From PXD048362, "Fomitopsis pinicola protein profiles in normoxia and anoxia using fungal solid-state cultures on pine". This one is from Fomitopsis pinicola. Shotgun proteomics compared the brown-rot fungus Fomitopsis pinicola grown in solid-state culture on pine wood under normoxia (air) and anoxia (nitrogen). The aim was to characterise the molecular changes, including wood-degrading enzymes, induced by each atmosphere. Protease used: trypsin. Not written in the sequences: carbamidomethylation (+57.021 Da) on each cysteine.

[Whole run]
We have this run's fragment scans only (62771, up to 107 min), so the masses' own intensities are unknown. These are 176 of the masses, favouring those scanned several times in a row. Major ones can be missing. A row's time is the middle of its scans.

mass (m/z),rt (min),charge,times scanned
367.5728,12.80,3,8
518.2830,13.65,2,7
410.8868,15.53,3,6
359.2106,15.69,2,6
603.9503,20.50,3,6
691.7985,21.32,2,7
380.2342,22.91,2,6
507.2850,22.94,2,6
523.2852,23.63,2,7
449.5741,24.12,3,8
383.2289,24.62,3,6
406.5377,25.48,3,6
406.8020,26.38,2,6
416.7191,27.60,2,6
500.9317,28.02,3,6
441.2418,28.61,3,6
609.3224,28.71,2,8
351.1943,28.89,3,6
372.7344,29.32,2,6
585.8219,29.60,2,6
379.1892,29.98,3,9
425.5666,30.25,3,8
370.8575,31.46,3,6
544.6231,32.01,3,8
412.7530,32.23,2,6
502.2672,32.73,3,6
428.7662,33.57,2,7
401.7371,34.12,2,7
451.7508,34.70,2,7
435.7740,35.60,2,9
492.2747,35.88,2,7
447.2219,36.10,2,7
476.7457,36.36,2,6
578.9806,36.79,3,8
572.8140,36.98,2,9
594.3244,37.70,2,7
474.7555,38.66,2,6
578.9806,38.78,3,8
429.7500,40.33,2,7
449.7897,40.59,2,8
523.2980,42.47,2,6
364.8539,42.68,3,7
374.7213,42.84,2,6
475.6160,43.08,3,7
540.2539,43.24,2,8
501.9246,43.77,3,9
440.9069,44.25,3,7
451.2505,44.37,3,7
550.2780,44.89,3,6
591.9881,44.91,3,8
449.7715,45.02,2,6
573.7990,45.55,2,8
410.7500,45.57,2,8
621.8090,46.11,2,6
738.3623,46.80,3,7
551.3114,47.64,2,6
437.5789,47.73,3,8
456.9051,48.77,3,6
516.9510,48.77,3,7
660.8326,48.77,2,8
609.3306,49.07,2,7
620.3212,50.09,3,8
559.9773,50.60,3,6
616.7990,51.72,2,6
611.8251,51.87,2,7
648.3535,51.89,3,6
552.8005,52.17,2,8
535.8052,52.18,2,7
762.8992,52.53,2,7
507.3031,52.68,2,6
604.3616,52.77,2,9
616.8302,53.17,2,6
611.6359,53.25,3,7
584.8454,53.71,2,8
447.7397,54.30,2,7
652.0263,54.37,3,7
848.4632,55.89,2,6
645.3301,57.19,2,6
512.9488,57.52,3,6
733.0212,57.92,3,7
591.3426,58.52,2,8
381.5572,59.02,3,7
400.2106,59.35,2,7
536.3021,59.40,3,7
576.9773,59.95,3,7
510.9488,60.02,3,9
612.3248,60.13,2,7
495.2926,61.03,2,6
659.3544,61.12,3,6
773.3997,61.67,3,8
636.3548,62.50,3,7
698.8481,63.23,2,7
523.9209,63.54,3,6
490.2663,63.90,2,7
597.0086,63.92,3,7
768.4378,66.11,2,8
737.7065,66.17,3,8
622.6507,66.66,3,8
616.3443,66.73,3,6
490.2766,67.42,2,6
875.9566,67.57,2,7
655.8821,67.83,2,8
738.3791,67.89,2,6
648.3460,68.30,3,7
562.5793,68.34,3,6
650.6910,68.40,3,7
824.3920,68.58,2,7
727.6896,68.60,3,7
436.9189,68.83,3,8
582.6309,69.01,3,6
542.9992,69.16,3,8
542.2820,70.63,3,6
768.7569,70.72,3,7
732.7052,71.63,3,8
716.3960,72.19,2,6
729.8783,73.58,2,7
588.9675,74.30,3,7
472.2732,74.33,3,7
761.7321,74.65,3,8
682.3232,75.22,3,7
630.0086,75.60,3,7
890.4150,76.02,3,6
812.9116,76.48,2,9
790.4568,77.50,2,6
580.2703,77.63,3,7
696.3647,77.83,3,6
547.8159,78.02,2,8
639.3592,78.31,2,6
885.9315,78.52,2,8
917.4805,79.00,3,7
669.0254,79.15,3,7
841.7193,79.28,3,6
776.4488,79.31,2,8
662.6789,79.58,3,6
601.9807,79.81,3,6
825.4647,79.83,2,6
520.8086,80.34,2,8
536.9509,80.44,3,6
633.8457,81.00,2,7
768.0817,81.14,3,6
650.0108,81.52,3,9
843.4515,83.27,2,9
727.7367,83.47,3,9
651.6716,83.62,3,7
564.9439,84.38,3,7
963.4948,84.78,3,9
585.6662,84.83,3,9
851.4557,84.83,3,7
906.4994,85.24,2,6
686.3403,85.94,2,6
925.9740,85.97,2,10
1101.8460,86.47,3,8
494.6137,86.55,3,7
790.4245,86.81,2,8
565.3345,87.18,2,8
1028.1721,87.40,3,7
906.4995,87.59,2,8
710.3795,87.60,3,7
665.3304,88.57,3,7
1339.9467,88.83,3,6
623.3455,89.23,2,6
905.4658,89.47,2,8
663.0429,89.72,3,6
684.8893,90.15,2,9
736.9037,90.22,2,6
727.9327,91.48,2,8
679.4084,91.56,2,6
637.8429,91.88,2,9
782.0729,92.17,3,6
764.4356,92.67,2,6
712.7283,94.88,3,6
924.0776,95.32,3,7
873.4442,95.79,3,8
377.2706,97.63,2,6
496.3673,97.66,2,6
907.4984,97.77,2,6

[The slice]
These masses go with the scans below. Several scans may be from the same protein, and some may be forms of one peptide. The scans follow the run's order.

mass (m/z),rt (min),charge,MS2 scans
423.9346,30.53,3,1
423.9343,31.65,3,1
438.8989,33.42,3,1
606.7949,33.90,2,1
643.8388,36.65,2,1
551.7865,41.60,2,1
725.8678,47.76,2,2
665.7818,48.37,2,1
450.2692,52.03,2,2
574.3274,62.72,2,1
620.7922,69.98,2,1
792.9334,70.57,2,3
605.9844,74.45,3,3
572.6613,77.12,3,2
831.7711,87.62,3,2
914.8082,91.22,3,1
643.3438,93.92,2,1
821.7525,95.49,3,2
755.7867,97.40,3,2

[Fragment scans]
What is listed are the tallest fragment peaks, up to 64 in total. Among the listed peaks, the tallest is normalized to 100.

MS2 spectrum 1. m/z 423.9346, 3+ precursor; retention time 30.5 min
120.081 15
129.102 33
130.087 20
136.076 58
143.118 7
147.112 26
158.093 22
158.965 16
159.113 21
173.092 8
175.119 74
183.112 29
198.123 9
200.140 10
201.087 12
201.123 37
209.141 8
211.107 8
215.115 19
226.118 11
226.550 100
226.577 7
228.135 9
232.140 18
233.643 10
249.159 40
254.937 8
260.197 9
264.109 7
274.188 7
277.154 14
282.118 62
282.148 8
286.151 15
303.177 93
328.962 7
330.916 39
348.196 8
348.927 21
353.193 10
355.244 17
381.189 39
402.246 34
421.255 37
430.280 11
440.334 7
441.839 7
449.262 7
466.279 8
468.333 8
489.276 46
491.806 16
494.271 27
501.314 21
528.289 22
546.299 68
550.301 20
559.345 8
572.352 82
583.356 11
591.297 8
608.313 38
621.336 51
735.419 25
Best match: RVVLDKDALLK
Conf.: probable, 90%
Interpreted peaks:
| m/z | ion |
|---|---|
| 120.081 | b2-NH3++ |
| 129.102 | y1-H2O+ |
| 130.087 | y1-NH3+ |
| 147.112 | y1+ |
| 260.197 | y2+ |
| 355.244 | b3+ |
| 440.334 | a4+ |
| 449.262 | b8++ |
| 468.333 | b4+ |
| 559.345 | y5+ |
| 583.356 | b5+ |
Probable second peptide in the scan: SGHVINLGSVAGR (3+), giving y1+ 175.119, y2+ 232.140, b3+ 282.118, y3+ 303.177, b4+ 381.189, y4+ 402.246, y5+ 489.276, b5+ 494.271, y6+ 546.299, b6+ 608.313

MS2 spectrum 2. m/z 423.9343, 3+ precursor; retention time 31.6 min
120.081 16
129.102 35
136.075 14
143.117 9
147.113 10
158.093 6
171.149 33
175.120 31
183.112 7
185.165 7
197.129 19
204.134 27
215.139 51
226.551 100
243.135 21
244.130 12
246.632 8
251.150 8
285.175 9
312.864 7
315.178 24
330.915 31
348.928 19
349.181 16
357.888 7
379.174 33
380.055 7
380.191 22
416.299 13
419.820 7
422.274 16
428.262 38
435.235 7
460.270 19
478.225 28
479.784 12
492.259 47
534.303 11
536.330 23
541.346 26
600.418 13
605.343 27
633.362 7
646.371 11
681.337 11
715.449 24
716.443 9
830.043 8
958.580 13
Best match: VVLDKDALLKR
Conf.: secure, 99%
Interpreted peaks:
| m/z | ion |
|---|---|
| 158.093 | y1-NH3+ |
| 171.149 | a2+ |
| 175.120 | y1+ |
| 357.888 | y9+++ |
| 416.299 | y3+ |
| 422.274 | y7++ |
| 479.784 | y8++ |
| 536.330 | y9++ |
| 600.418 | y5+ |
| 715.449 | y6+ |
| 958.580 | y8+ |
Probable second peptide in the scan: LHEIMGIESSR (3+), giving b2+ 251.150, y3+ 349.181, b3+ 380.191, y4+ 478.225, b6+ 681.337

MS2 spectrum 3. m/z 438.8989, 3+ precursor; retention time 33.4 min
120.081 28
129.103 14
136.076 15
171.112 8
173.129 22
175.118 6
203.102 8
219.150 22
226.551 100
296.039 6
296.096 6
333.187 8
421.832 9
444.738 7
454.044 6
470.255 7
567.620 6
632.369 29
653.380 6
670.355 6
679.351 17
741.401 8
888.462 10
Best match: VPTEFASLHASR
Conf.: secure, 99%
Interpreted peaks:
| m/z | ion |
|---|---|
| 120.081 | imm F |
| 175.118 | y1+ |
| 333.187 | y3+ |
| 444.738 | y8++ |
| 470.255 | y4+ |
| 670.355 | y6+ |
| 741.401 | y7+ |
| 888.462 | y8+ |

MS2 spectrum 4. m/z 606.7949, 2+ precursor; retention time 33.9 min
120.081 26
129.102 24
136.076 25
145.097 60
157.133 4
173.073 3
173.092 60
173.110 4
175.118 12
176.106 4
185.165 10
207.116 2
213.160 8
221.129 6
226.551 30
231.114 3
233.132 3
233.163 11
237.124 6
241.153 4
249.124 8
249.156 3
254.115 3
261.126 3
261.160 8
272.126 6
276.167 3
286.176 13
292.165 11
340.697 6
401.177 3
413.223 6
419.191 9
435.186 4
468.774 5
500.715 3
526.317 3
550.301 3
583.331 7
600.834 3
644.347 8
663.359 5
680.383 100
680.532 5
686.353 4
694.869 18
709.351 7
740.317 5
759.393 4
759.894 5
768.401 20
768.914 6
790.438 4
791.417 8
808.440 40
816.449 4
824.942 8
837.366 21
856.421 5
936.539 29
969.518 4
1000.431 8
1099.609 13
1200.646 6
Best match: VLYPYQNCR
Conf.: probable, 90%
Interpreted peaks:
| m/z | ion |
|---|---|
| 136.076 | imm Y |
| 175.118 | y1+ |
| 185.165 | a2+ |
| 213.160 | b2+ |
| 419.191 | y6++ |
| 500.715 | y7++ |
| 740.317 | y5+ |
| 837.366 | y6+ |
| 1000.431 | y7+ |
Probable second peptide in the scan: TALFTSTYKQPGLHTR (3+), giving b2+ 173.092, y2+ 276.167, b3+ 286.176, y3+ 413.223, y5+ 583.331, y6+ 680.383, y7+ 808.440, y8+ 936.539, y10+ 1200.646

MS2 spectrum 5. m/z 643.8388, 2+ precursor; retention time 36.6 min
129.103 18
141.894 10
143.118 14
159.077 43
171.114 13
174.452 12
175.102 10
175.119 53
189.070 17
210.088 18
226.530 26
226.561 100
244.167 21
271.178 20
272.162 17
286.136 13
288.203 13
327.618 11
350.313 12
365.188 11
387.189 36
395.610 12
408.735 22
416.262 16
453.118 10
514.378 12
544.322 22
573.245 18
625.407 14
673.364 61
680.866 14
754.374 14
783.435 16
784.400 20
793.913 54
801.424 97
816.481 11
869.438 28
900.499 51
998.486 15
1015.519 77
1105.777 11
Best match: TGLDVQEQQLR
Conf.: secure, 99%
Interpreted peaks:
| m/z | ion |
|---|---|
| 143.118 | int GL-CO |
| 159.077 | b2+ |
| 171.114 | int GL |
| 175.119 | y1+ |
| 244.167 | a3+ |
| 271.178 | y2-NH3+ |
| 272.162 | b3+ |
| 288.203 | y2+ |
| 387.189 | b4+ |
| 416.262 | y3+ |
| 544.322 | y4+ |
| 673.364 | y5+ |
| 784.400 | y6-NH3+ |
| 801.424 | y6+ |
| 900.499 | y7+ |
| 998.486 | y8-NH3+ |
| 1015.519 | y8+ |

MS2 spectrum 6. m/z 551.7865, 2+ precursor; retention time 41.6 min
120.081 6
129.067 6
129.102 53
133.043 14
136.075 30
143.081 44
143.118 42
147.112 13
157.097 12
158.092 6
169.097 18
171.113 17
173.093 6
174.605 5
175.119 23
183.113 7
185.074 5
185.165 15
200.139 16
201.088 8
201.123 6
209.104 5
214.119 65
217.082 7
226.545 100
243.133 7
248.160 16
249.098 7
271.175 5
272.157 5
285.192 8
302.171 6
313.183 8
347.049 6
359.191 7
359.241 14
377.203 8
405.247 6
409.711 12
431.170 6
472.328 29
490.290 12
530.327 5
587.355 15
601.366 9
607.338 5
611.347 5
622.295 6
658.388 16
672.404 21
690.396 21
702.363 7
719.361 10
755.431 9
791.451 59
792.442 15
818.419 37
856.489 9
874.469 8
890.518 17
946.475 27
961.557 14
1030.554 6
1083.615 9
Best match: GVGACADLALR
Conf.: secure, 99%
Interpreted peaks:
| m/z | ion |
|---|---|
| 129.102 | a2+ |
| 133.043 | imm C(cam) |
| 157.097 | b2+ |
| 158.092 | y1-NH3+ |
| 175.119 | y1+ |
| 214.119 | b3+ |
| 271.175 | y2-NH3+ |
| 359.241 | y3+ |
| 409.711 | y7++ |
| 472.328 | y4+ |
| 587.355 | y5+ |
| 658.388 | y6+ |
| 818.419 | y7+ |
| 946.475 | y9+ |

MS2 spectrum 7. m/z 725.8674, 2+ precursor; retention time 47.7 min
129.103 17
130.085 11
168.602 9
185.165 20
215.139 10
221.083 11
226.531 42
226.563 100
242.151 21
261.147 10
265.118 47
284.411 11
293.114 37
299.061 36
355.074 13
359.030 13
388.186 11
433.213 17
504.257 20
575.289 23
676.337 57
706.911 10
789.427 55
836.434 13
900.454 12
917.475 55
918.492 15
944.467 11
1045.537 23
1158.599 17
Best match: EYLQQLTAASNGR
Conf.: secure, 99%
Interpreted peaks:
| m/z | ion |
|---|---|
| 215.139 | int LT |
| 242.151 | int LQ |
| 265.118 | a2+ |
| 293.114 | b2+ |
| 388.186 | b3-H2O+ |
| 433.213 | y4+ |
| 504.257 | y5+ |
| 575.289 | y6+ |
| 676.337 | y7+ |
| 789.427 | y8+ |
| 900.454 | y9-NH3+ |
| 917.475 | y9+ |
| 1045.537 | y10+ |

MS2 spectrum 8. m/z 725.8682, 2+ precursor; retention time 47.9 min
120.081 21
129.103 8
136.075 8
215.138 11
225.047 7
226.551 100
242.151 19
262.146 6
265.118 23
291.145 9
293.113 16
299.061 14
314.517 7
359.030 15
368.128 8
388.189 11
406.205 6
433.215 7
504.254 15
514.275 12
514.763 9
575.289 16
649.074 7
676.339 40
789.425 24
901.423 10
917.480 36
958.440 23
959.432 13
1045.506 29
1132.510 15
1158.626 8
The same precursor as scan 7 and at about the same time. The peaks in common include that scan's b2+, y4+, y5+, y6+, y7+, y8+ and y9+.
Best match: EYLQQLTAASNGR
Conf.: secure, 99%
Interpreted peaks:
| m/z | ion |
|---|---|
| 136.075 | imm Y |
| 215.138 | int LT |
| 242.151 | int LQ |
| 265.118 | a2+ |
| 293.113 | b2+ |
| 388.189 | b3-H2O+ |
| 433.215 | y4+ |
| 504.254 | y5+ |
| 514.275 | y10-H2O++ |
| 514.763 | y10-NH3++ |
| 575.289 | y6+ |
| 676.339 | y7+ |
| 789.425 | y8+ |
| 917.480 | y9+ |
| 1158.626 | y11+ |

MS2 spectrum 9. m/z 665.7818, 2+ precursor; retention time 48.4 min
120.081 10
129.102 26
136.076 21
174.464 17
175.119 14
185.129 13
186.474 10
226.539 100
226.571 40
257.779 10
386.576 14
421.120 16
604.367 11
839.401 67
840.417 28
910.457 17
Best match: MECAPAFDYAR
Conf.: probable, 90%
Interpreted peaks:
| m/z | ion |
|---|---|
| 120.081 | imm F |
| 136.076 | imm Y |
| 175.119 | y1+ |
| 421.120 | b3+ |
| 839.401 | y7+ |
| 910.457 | y8+ |

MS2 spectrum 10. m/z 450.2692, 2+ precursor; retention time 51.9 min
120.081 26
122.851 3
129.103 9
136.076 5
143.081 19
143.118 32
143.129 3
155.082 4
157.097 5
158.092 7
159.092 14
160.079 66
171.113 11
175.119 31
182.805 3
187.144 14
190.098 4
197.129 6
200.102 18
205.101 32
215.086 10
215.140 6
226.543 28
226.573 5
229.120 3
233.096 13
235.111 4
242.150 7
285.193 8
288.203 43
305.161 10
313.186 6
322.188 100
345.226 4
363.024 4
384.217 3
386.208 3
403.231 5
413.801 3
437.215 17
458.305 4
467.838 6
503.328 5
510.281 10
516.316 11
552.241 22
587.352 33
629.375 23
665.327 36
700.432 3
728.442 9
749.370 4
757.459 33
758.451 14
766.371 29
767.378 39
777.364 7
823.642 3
Best match: AAGLALDLR
Conf.: secure, 99%
Interpreted peaks:
| m/z | ion |
|---|---|
| 143.081 | b2+ |
| 158.092 | y1-NH3+ |
| 175.119 | y1+ |
| 200.102 | b3+ |
| 242.150 | int AGL |
| 285.193 | a4+ |
| 288.203 | y2+ |
| 313.186 | b4+ |
| 386.208 | y3-NH3+ |
| 403.231 | y3+ |
| 516.316 | y4+ |
| 587.352 | y5+ |
| 700.432 | y6+ |
| 757.459 | y7+ |
Probable second peptide in the scan: GLVGNIIGR (2+), giving b2+ 171.113, y3+ 345.226, y4+ 458.305, y6+ 629.375, y7+ 728.442

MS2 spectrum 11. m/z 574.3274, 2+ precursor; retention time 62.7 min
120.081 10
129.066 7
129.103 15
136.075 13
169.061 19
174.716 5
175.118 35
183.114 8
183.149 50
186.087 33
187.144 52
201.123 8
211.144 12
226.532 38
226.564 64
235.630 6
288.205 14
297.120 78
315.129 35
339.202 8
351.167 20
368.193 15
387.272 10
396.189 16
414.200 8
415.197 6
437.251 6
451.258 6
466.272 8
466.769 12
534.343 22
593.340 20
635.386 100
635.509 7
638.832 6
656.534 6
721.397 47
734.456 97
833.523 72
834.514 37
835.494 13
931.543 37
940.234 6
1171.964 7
Best match: EGQVVTFVLR
Conf.: secure, 99%
Interpreted peaks:
| m/z | ion |
|---|---|
| 120.081 | imm F |
| 169.061 | b2-H2O+ |
| 175.118 | y1+ |
| 183.114 | int VT-H2O |
| 186.087 | int GQ |
| 201.123 | int VT |
| 288.205 | y2+ |
| 297.120 | b3-H2O+ |
| 315.129 | b3+ |
| 387.272 | y3+ |
| 396.189 | b4-H2O+ |
| 414.200 | b4+ |
| 534.343 | y4+ |
| 635.386 | y5+ |
| 734.456 | y6+ |
| 833.523 | y7+ |

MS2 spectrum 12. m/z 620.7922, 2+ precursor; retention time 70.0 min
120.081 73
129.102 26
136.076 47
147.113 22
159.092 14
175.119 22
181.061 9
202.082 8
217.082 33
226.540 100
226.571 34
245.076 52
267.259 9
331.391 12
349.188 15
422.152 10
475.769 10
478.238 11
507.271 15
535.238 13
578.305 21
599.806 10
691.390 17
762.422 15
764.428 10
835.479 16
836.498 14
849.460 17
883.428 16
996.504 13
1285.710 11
Best match: DELYEEIMAK
Conf.: probable, 90%
Interpreted peaks:
| m/z | ion |
|---|---|
| 129.102 | y1-H2O+ |
| 136.076 | imm Y |
| 147.113 | y1+ |
| 217.082 | a2+ |
| 245.076 | b2+ |
| 349.188 | y3+ |
| 422.152 | int YEE |
| 535.238 | int ELYE |
| 883.428 | y7+ |
| 996.504 | y8+ |

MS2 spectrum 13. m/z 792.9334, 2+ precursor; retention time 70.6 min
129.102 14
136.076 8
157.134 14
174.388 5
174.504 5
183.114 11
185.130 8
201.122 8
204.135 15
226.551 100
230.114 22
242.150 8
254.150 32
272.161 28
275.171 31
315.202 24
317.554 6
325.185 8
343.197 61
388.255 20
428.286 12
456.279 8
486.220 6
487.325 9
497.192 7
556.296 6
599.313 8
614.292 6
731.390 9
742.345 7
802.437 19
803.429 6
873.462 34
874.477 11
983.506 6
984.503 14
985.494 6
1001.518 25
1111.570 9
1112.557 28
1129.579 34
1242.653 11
Best match: no peptide assigned

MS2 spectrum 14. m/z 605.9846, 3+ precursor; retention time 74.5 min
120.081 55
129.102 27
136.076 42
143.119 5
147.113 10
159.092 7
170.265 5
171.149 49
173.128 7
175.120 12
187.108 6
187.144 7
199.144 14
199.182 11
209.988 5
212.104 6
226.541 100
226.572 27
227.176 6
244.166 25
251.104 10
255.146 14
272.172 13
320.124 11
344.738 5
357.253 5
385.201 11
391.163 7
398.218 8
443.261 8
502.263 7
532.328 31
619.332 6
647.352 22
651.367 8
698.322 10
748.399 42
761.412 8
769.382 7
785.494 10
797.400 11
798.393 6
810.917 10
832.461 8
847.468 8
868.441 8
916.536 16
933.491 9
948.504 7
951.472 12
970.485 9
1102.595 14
Best match: FLHDQGVATVTDFLPR
Conf.: secure, 99%
Interpreted peaks:
| m/z | ion |
|---|---|
| 120.081 | imm F |
| 175.120 | y1+ |
| 255.146 | y2-NH3+ |
| 272.172 | y2+ |
| 398.218 | b3+ |
| 532.328 | y4+ |
| 647.352 | y5+ |
| 698.322 | b6+ |
| 748.399 | y6+ |
| 769.382 | y14-H2O++ |
| 797.400 | b7+ |
| 847.468 | y7+ |
| 868.441 | b8+ |
| 948.504 | y8+ |
| 951.472 | b9-H2O+ |

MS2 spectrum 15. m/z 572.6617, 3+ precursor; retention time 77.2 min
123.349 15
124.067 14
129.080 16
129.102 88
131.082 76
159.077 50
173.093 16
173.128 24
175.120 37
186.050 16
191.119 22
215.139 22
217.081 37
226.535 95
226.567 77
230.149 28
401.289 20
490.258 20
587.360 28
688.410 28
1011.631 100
Best match: SASETTKPLLTWLIR
Conf.: probable, 90%
Interpreted peaks:
| m/z | ion |
|---|---|
| 131.082 | a2+ |
| 159.077 | b2+ |
| 175.120 | y1+ |
| 215.139 | int LT |
| 217.081 | int SE |
| 230.149 | int TK |
| 401.289 | y3+ |
| 587.360 | y4+ |
| 688.410 | y5+ |
| 1011.631 | y8+ |

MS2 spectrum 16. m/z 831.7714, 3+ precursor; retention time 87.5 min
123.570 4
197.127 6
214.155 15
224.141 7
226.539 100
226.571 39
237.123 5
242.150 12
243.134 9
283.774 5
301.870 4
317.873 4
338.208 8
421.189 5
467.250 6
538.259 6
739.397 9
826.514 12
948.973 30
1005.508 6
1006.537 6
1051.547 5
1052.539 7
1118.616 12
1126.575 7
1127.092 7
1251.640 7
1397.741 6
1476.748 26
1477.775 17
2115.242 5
Best match: QLLELPADHPQSLGTLIEFESR
Conf.: probable, 90%
Interpreted peaks:
| m/z | ion |
|---|---|
| 214.155 | a2+ |
| 224.141 | b2-H2O+ |
| 242.150 | b2+ |
| 338.208 | b3-NH3+ |
| 467.250 | b4-NH3+ |
| 538.259 | y4+ |
| 948.973 | y17++ |
| 1005.508 | y18++ |
| 1051.547 | y9+ |
| 1126.575 | y20++ |
| 1251.640 | y11+ |
| 1476.748 | y13+ |

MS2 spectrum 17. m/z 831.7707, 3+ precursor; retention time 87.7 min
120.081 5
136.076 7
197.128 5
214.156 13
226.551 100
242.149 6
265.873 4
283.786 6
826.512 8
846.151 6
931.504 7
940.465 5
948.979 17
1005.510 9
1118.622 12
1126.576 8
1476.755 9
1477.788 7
Same precursor as scan 16 and at about the same time. The peaks in common include that scan's b2+, y13+, y17++, y18++ and y20++.
Best match: QLLELPADHPQSLGTLIEFESR
Conf.: uncertain, 60%
Interpreted peaks:
| m/z | ion |
|---|---|
| 120.081 | imm F |
| 214.156 | a2+ |
| 242.149 | b2+ |
| 940.465 | y17-NH3++ |
| 948.979 | y17++ |
| 1005.510 | y18++ |
| 1126.576 | y20++ |
| 1476.755 | y13+ |

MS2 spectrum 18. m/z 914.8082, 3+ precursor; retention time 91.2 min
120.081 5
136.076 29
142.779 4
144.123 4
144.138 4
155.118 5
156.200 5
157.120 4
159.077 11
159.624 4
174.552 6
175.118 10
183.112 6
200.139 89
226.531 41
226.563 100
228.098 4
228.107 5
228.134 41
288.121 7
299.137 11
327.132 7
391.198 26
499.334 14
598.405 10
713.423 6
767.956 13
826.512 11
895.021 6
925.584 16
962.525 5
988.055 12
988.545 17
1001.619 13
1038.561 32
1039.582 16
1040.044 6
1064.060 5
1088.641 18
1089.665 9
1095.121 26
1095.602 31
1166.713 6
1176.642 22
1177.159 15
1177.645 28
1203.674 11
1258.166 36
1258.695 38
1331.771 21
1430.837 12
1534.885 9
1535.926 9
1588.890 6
Best match: SASAEFNILCDPEAAQIVLDVPVRK
Conf.: probable, 90%
Interpreted peaks:
| m/z | ion |
|---|---|
| 120.081 | imm F |
| 159.077 | b2+ |
| 228.098 | b3-H2O+ |
| 299.137 | b4-H2O+ |
| 499.334 | y4+ |
| 598.405 | y5+ |
| 713.423 | y6+ |
| 767.956 | y14++ |
| 826.512 | y7+ |
| 925.584 | y8+ |
| 1166.713 | y10+ |
| 1534.885 | y14+ |
Probable second peptide in the scan: NIYYLTGESLSAVKDSPFLEVLKR (3+), giving y1+ 175.118, b2+ 228.134, b3+ 391.198, y8+ 1001.619, y9+ 1088.641, y10+ 1203.674, y11+ 1331.771, y12+ 1430.837

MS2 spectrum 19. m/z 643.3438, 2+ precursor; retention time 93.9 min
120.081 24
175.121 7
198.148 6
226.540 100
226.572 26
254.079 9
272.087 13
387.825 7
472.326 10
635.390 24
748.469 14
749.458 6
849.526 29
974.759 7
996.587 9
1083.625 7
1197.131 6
Best match: DSSFTLYALIR
Conf.: secure, 99%
Interpreted peaks:
| m/z | ion |
|---|---|
| 120.081 | imm F |
| 175.121 | y1+ |
| 272.087 | b3-H2O+ |
| 472.326 | y4+ |
| 635.390 | y5+ |
| 748.469 | y6+ |
| 849.526 | y7+ |
| 996.587 | y8+ |
| 1083.625 | y9+ |

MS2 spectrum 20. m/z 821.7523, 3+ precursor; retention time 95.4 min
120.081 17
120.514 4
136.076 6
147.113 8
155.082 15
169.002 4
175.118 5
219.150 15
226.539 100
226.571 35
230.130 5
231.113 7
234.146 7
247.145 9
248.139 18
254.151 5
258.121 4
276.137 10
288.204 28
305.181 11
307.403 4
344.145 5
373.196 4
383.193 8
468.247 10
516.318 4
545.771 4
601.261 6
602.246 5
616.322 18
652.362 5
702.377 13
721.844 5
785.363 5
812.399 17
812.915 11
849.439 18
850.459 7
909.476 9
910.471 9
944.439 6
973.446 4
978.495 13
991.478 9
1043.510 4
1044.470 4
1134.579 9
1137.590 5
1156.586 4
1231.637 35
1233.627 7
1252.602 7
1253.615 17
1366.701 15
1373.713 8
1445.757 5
Best match: FVAESTLENVAAPGVEFGELDLR
Conf.: secure, 99%
Interpreted peaks:
| m/z | ion |
|---|---|
| 120.081 | imm F |
| 175.118 | y1+ |
| 219.150 | a2+ |
| 247.145 | b2+ |
| 254.151 | int PGV |
| 288.204 | y2+ |
| 383.193 | int PGVE |
| 516.318 | y4+ |
| 616.322 | y11++ |
| 702.377 | y6+ |
| 849.439 | y7+ |
| 978.495 | y8+ |
| 991.478 | b9+ |
| 1134.579 | y10+ |
| 1231.637 | y11+ |
| 1373.713 | y13+ |

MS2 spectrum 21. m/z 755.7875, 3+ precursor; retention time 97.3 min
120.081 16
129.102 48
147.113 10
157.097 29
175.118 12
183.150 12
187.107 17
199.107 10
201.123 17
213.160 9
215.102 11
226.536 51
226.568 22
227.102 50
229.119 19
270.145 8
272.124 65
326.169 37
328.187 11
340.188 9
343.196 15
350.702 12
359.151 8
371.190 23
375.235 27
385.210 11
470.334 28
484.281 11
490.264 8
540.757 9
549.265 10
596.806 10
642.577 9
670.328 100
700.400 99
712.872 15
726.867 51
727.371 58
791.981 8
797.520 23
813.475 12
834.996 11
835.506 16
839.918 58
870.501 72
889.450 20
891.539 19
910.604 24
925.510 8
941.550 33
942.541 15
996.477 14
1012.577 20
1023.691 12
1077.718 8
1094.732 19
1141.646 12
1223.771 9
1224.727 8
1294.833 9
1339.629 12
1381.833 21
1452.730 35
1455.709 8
Best match: GVDVLLSSISAEAILAQKPILK
Conf.: secure, 99%
Interpreted peaks:
| m/z | ion |
|---|---|
| 129.102 | a2+ |
| 147.113 | y1+ |
| 157.097 | b2+ |
| 272.124 | b3+ |
| 328.187 | int DVL |
| 343.196 | a4+ |
| 371.190 | b4+ |
| 385.210 | int AEAI |
| 470.334 | y4+ |
| 484.281 | b5+ |
| 797.520 | y7+ |
| 834.996 | y16++ |
| 891.539 | y17++ |
| 910.604 | y8+ |
| 1023.691 | y9+ |
| 1077.718 | y10-NH3+ |
| 1094.732 | y10+ |
| 1223.771 | y11+ |
| 1381.833 | y13+ |

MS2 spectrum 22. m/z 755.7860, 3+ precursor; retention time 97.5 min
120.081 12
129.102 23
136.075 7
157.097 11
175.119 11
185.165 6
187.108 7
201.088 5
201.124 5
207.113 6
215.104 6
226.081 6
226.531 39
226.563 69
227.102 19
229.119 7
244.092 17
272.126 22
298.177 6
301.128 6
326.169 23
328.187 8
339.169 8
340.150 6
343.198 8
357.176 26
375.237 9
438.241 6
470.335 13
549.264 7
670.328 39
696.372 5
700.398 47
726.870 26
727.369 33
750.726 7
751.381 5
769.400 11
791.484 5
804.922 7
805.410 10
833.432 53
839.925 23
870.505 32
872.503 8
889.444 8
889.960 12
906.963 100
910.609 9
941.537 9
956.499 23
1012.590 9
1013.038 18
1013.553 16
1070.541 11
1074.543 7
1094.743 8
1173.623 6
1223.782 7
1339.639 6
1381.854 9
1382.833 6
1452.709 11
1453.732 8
The same precursor as scan 21 and at about the same time. Shared peaks include scan 21's b2+, b3+, y4+, y8+, y10+, y11+ and y13+.
Best match: GVDVLLSSISAEAILAQKPILK
Conf.: probable, 90%
Interpreted peaks:
| m/z | ion |
|---|---|
| 129.102 | a2+ |
| 157.097 | b2+ |
| 272.126 | b3+ |
| 470.335 | y4+ |
| 791.484 | y15++ |
| 910.609 | y8+ |
| 1094.743 | y10+ |
| 1223.782 | y11+ |
| 1381.854 | y13+ |

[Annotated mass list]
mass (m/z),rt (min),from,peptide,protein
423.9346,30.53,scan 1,RVVLDKDALLK,NAD-binding protein (S8E9E2)
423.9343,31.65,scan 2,VVLDKDALLKR,NAD-binding protein (S8E9E2)
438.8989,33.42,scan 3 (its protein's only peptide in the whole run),VPTEFASLHASR,Uncharacterized protein (S8FJP5) (rests on one peptide)
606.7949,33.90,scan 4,VLYPYQNCR,NAD-binding protein (S8FX14)
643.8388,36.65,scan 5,TGLDVQEQQLR,NAD-binding protein (S8FX14)
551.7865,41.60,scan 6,GVGACADLALR,Uncharacterized protein (S8DK41)
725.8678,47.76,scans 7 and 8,EYLQQLTAASNGR,NAD-binding protein (S8E9E2)
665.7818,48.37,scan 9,MECAPAFDYAR,Uncharacterized protein (S8DK41)
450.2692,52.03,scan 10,AAGLALDLR,Uncharacterized protein (S8DK41)
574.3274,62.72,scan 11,EGQVVTFVLR,Uncharacterized protein (S8DK41)
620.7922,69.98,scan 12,DELYEEIMAK,Uncharacterized protein (S8DK41)
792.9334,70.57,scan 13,unassigned,-
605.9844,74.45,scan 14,FLHDQGVATVTDFLPR,Uncharacterized protein (S8DK41)
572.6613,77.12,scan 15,SASETTKPLLTWLIR,Uncharacterized protein (S8DK41)
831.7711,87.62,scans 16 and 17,QLLELPADHPQSLGTLIEFESR,NAD-binding protein (S8FX14)
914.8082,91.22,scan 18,SASAEFNILCDPEAAQIVLDVPVRK,Inosine/uridine-preferring nucleoside hydrolase domain-containing protein (S8DRW8)
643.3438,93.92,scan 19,DSSFTLYALIR,Uncharacterized protein (S8DK41)
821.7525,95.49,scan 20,FVAESTLENVAAPGVEFGELDLR,Uncharacterized protein (S8DK41)
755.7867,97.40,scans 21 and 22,GVDVLLSSISAEAILAQKPILK,NAD-binding protein (S8E9E2)

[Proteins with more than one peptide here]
- Scans 1, 2, 7, 8, 21 and 22: 4 peptides of NAD-binding protein (FOMPIDRAFT_135765, S8E9E2, Fomitopsis schrenkii). These scans cover residues 76-97, 132-144 and 241-252 of its 328 residues.
- Scans 4, 5 and 16: 3 peptides of NAD-binding protein (FOMPIDRAFT_99835, S8FX14, Fomitopsis schrenkii). These scans cover residues 128-136, 146-167 and 244-254 of its 354 residues. Scan 17 may belong here too.
- Scans 6, 9, 10, 11, 12, 14, 15, 19 and 20: 9 peptides of Uncharacterized protein (FOMPIDRAFT_98264, S8DK41, Fomitopsis schrenkii). These scans cover residues 72-87, 91-105, 118-128, 160-191, 197-217, 338-348 and 508-517 of its 679 residues.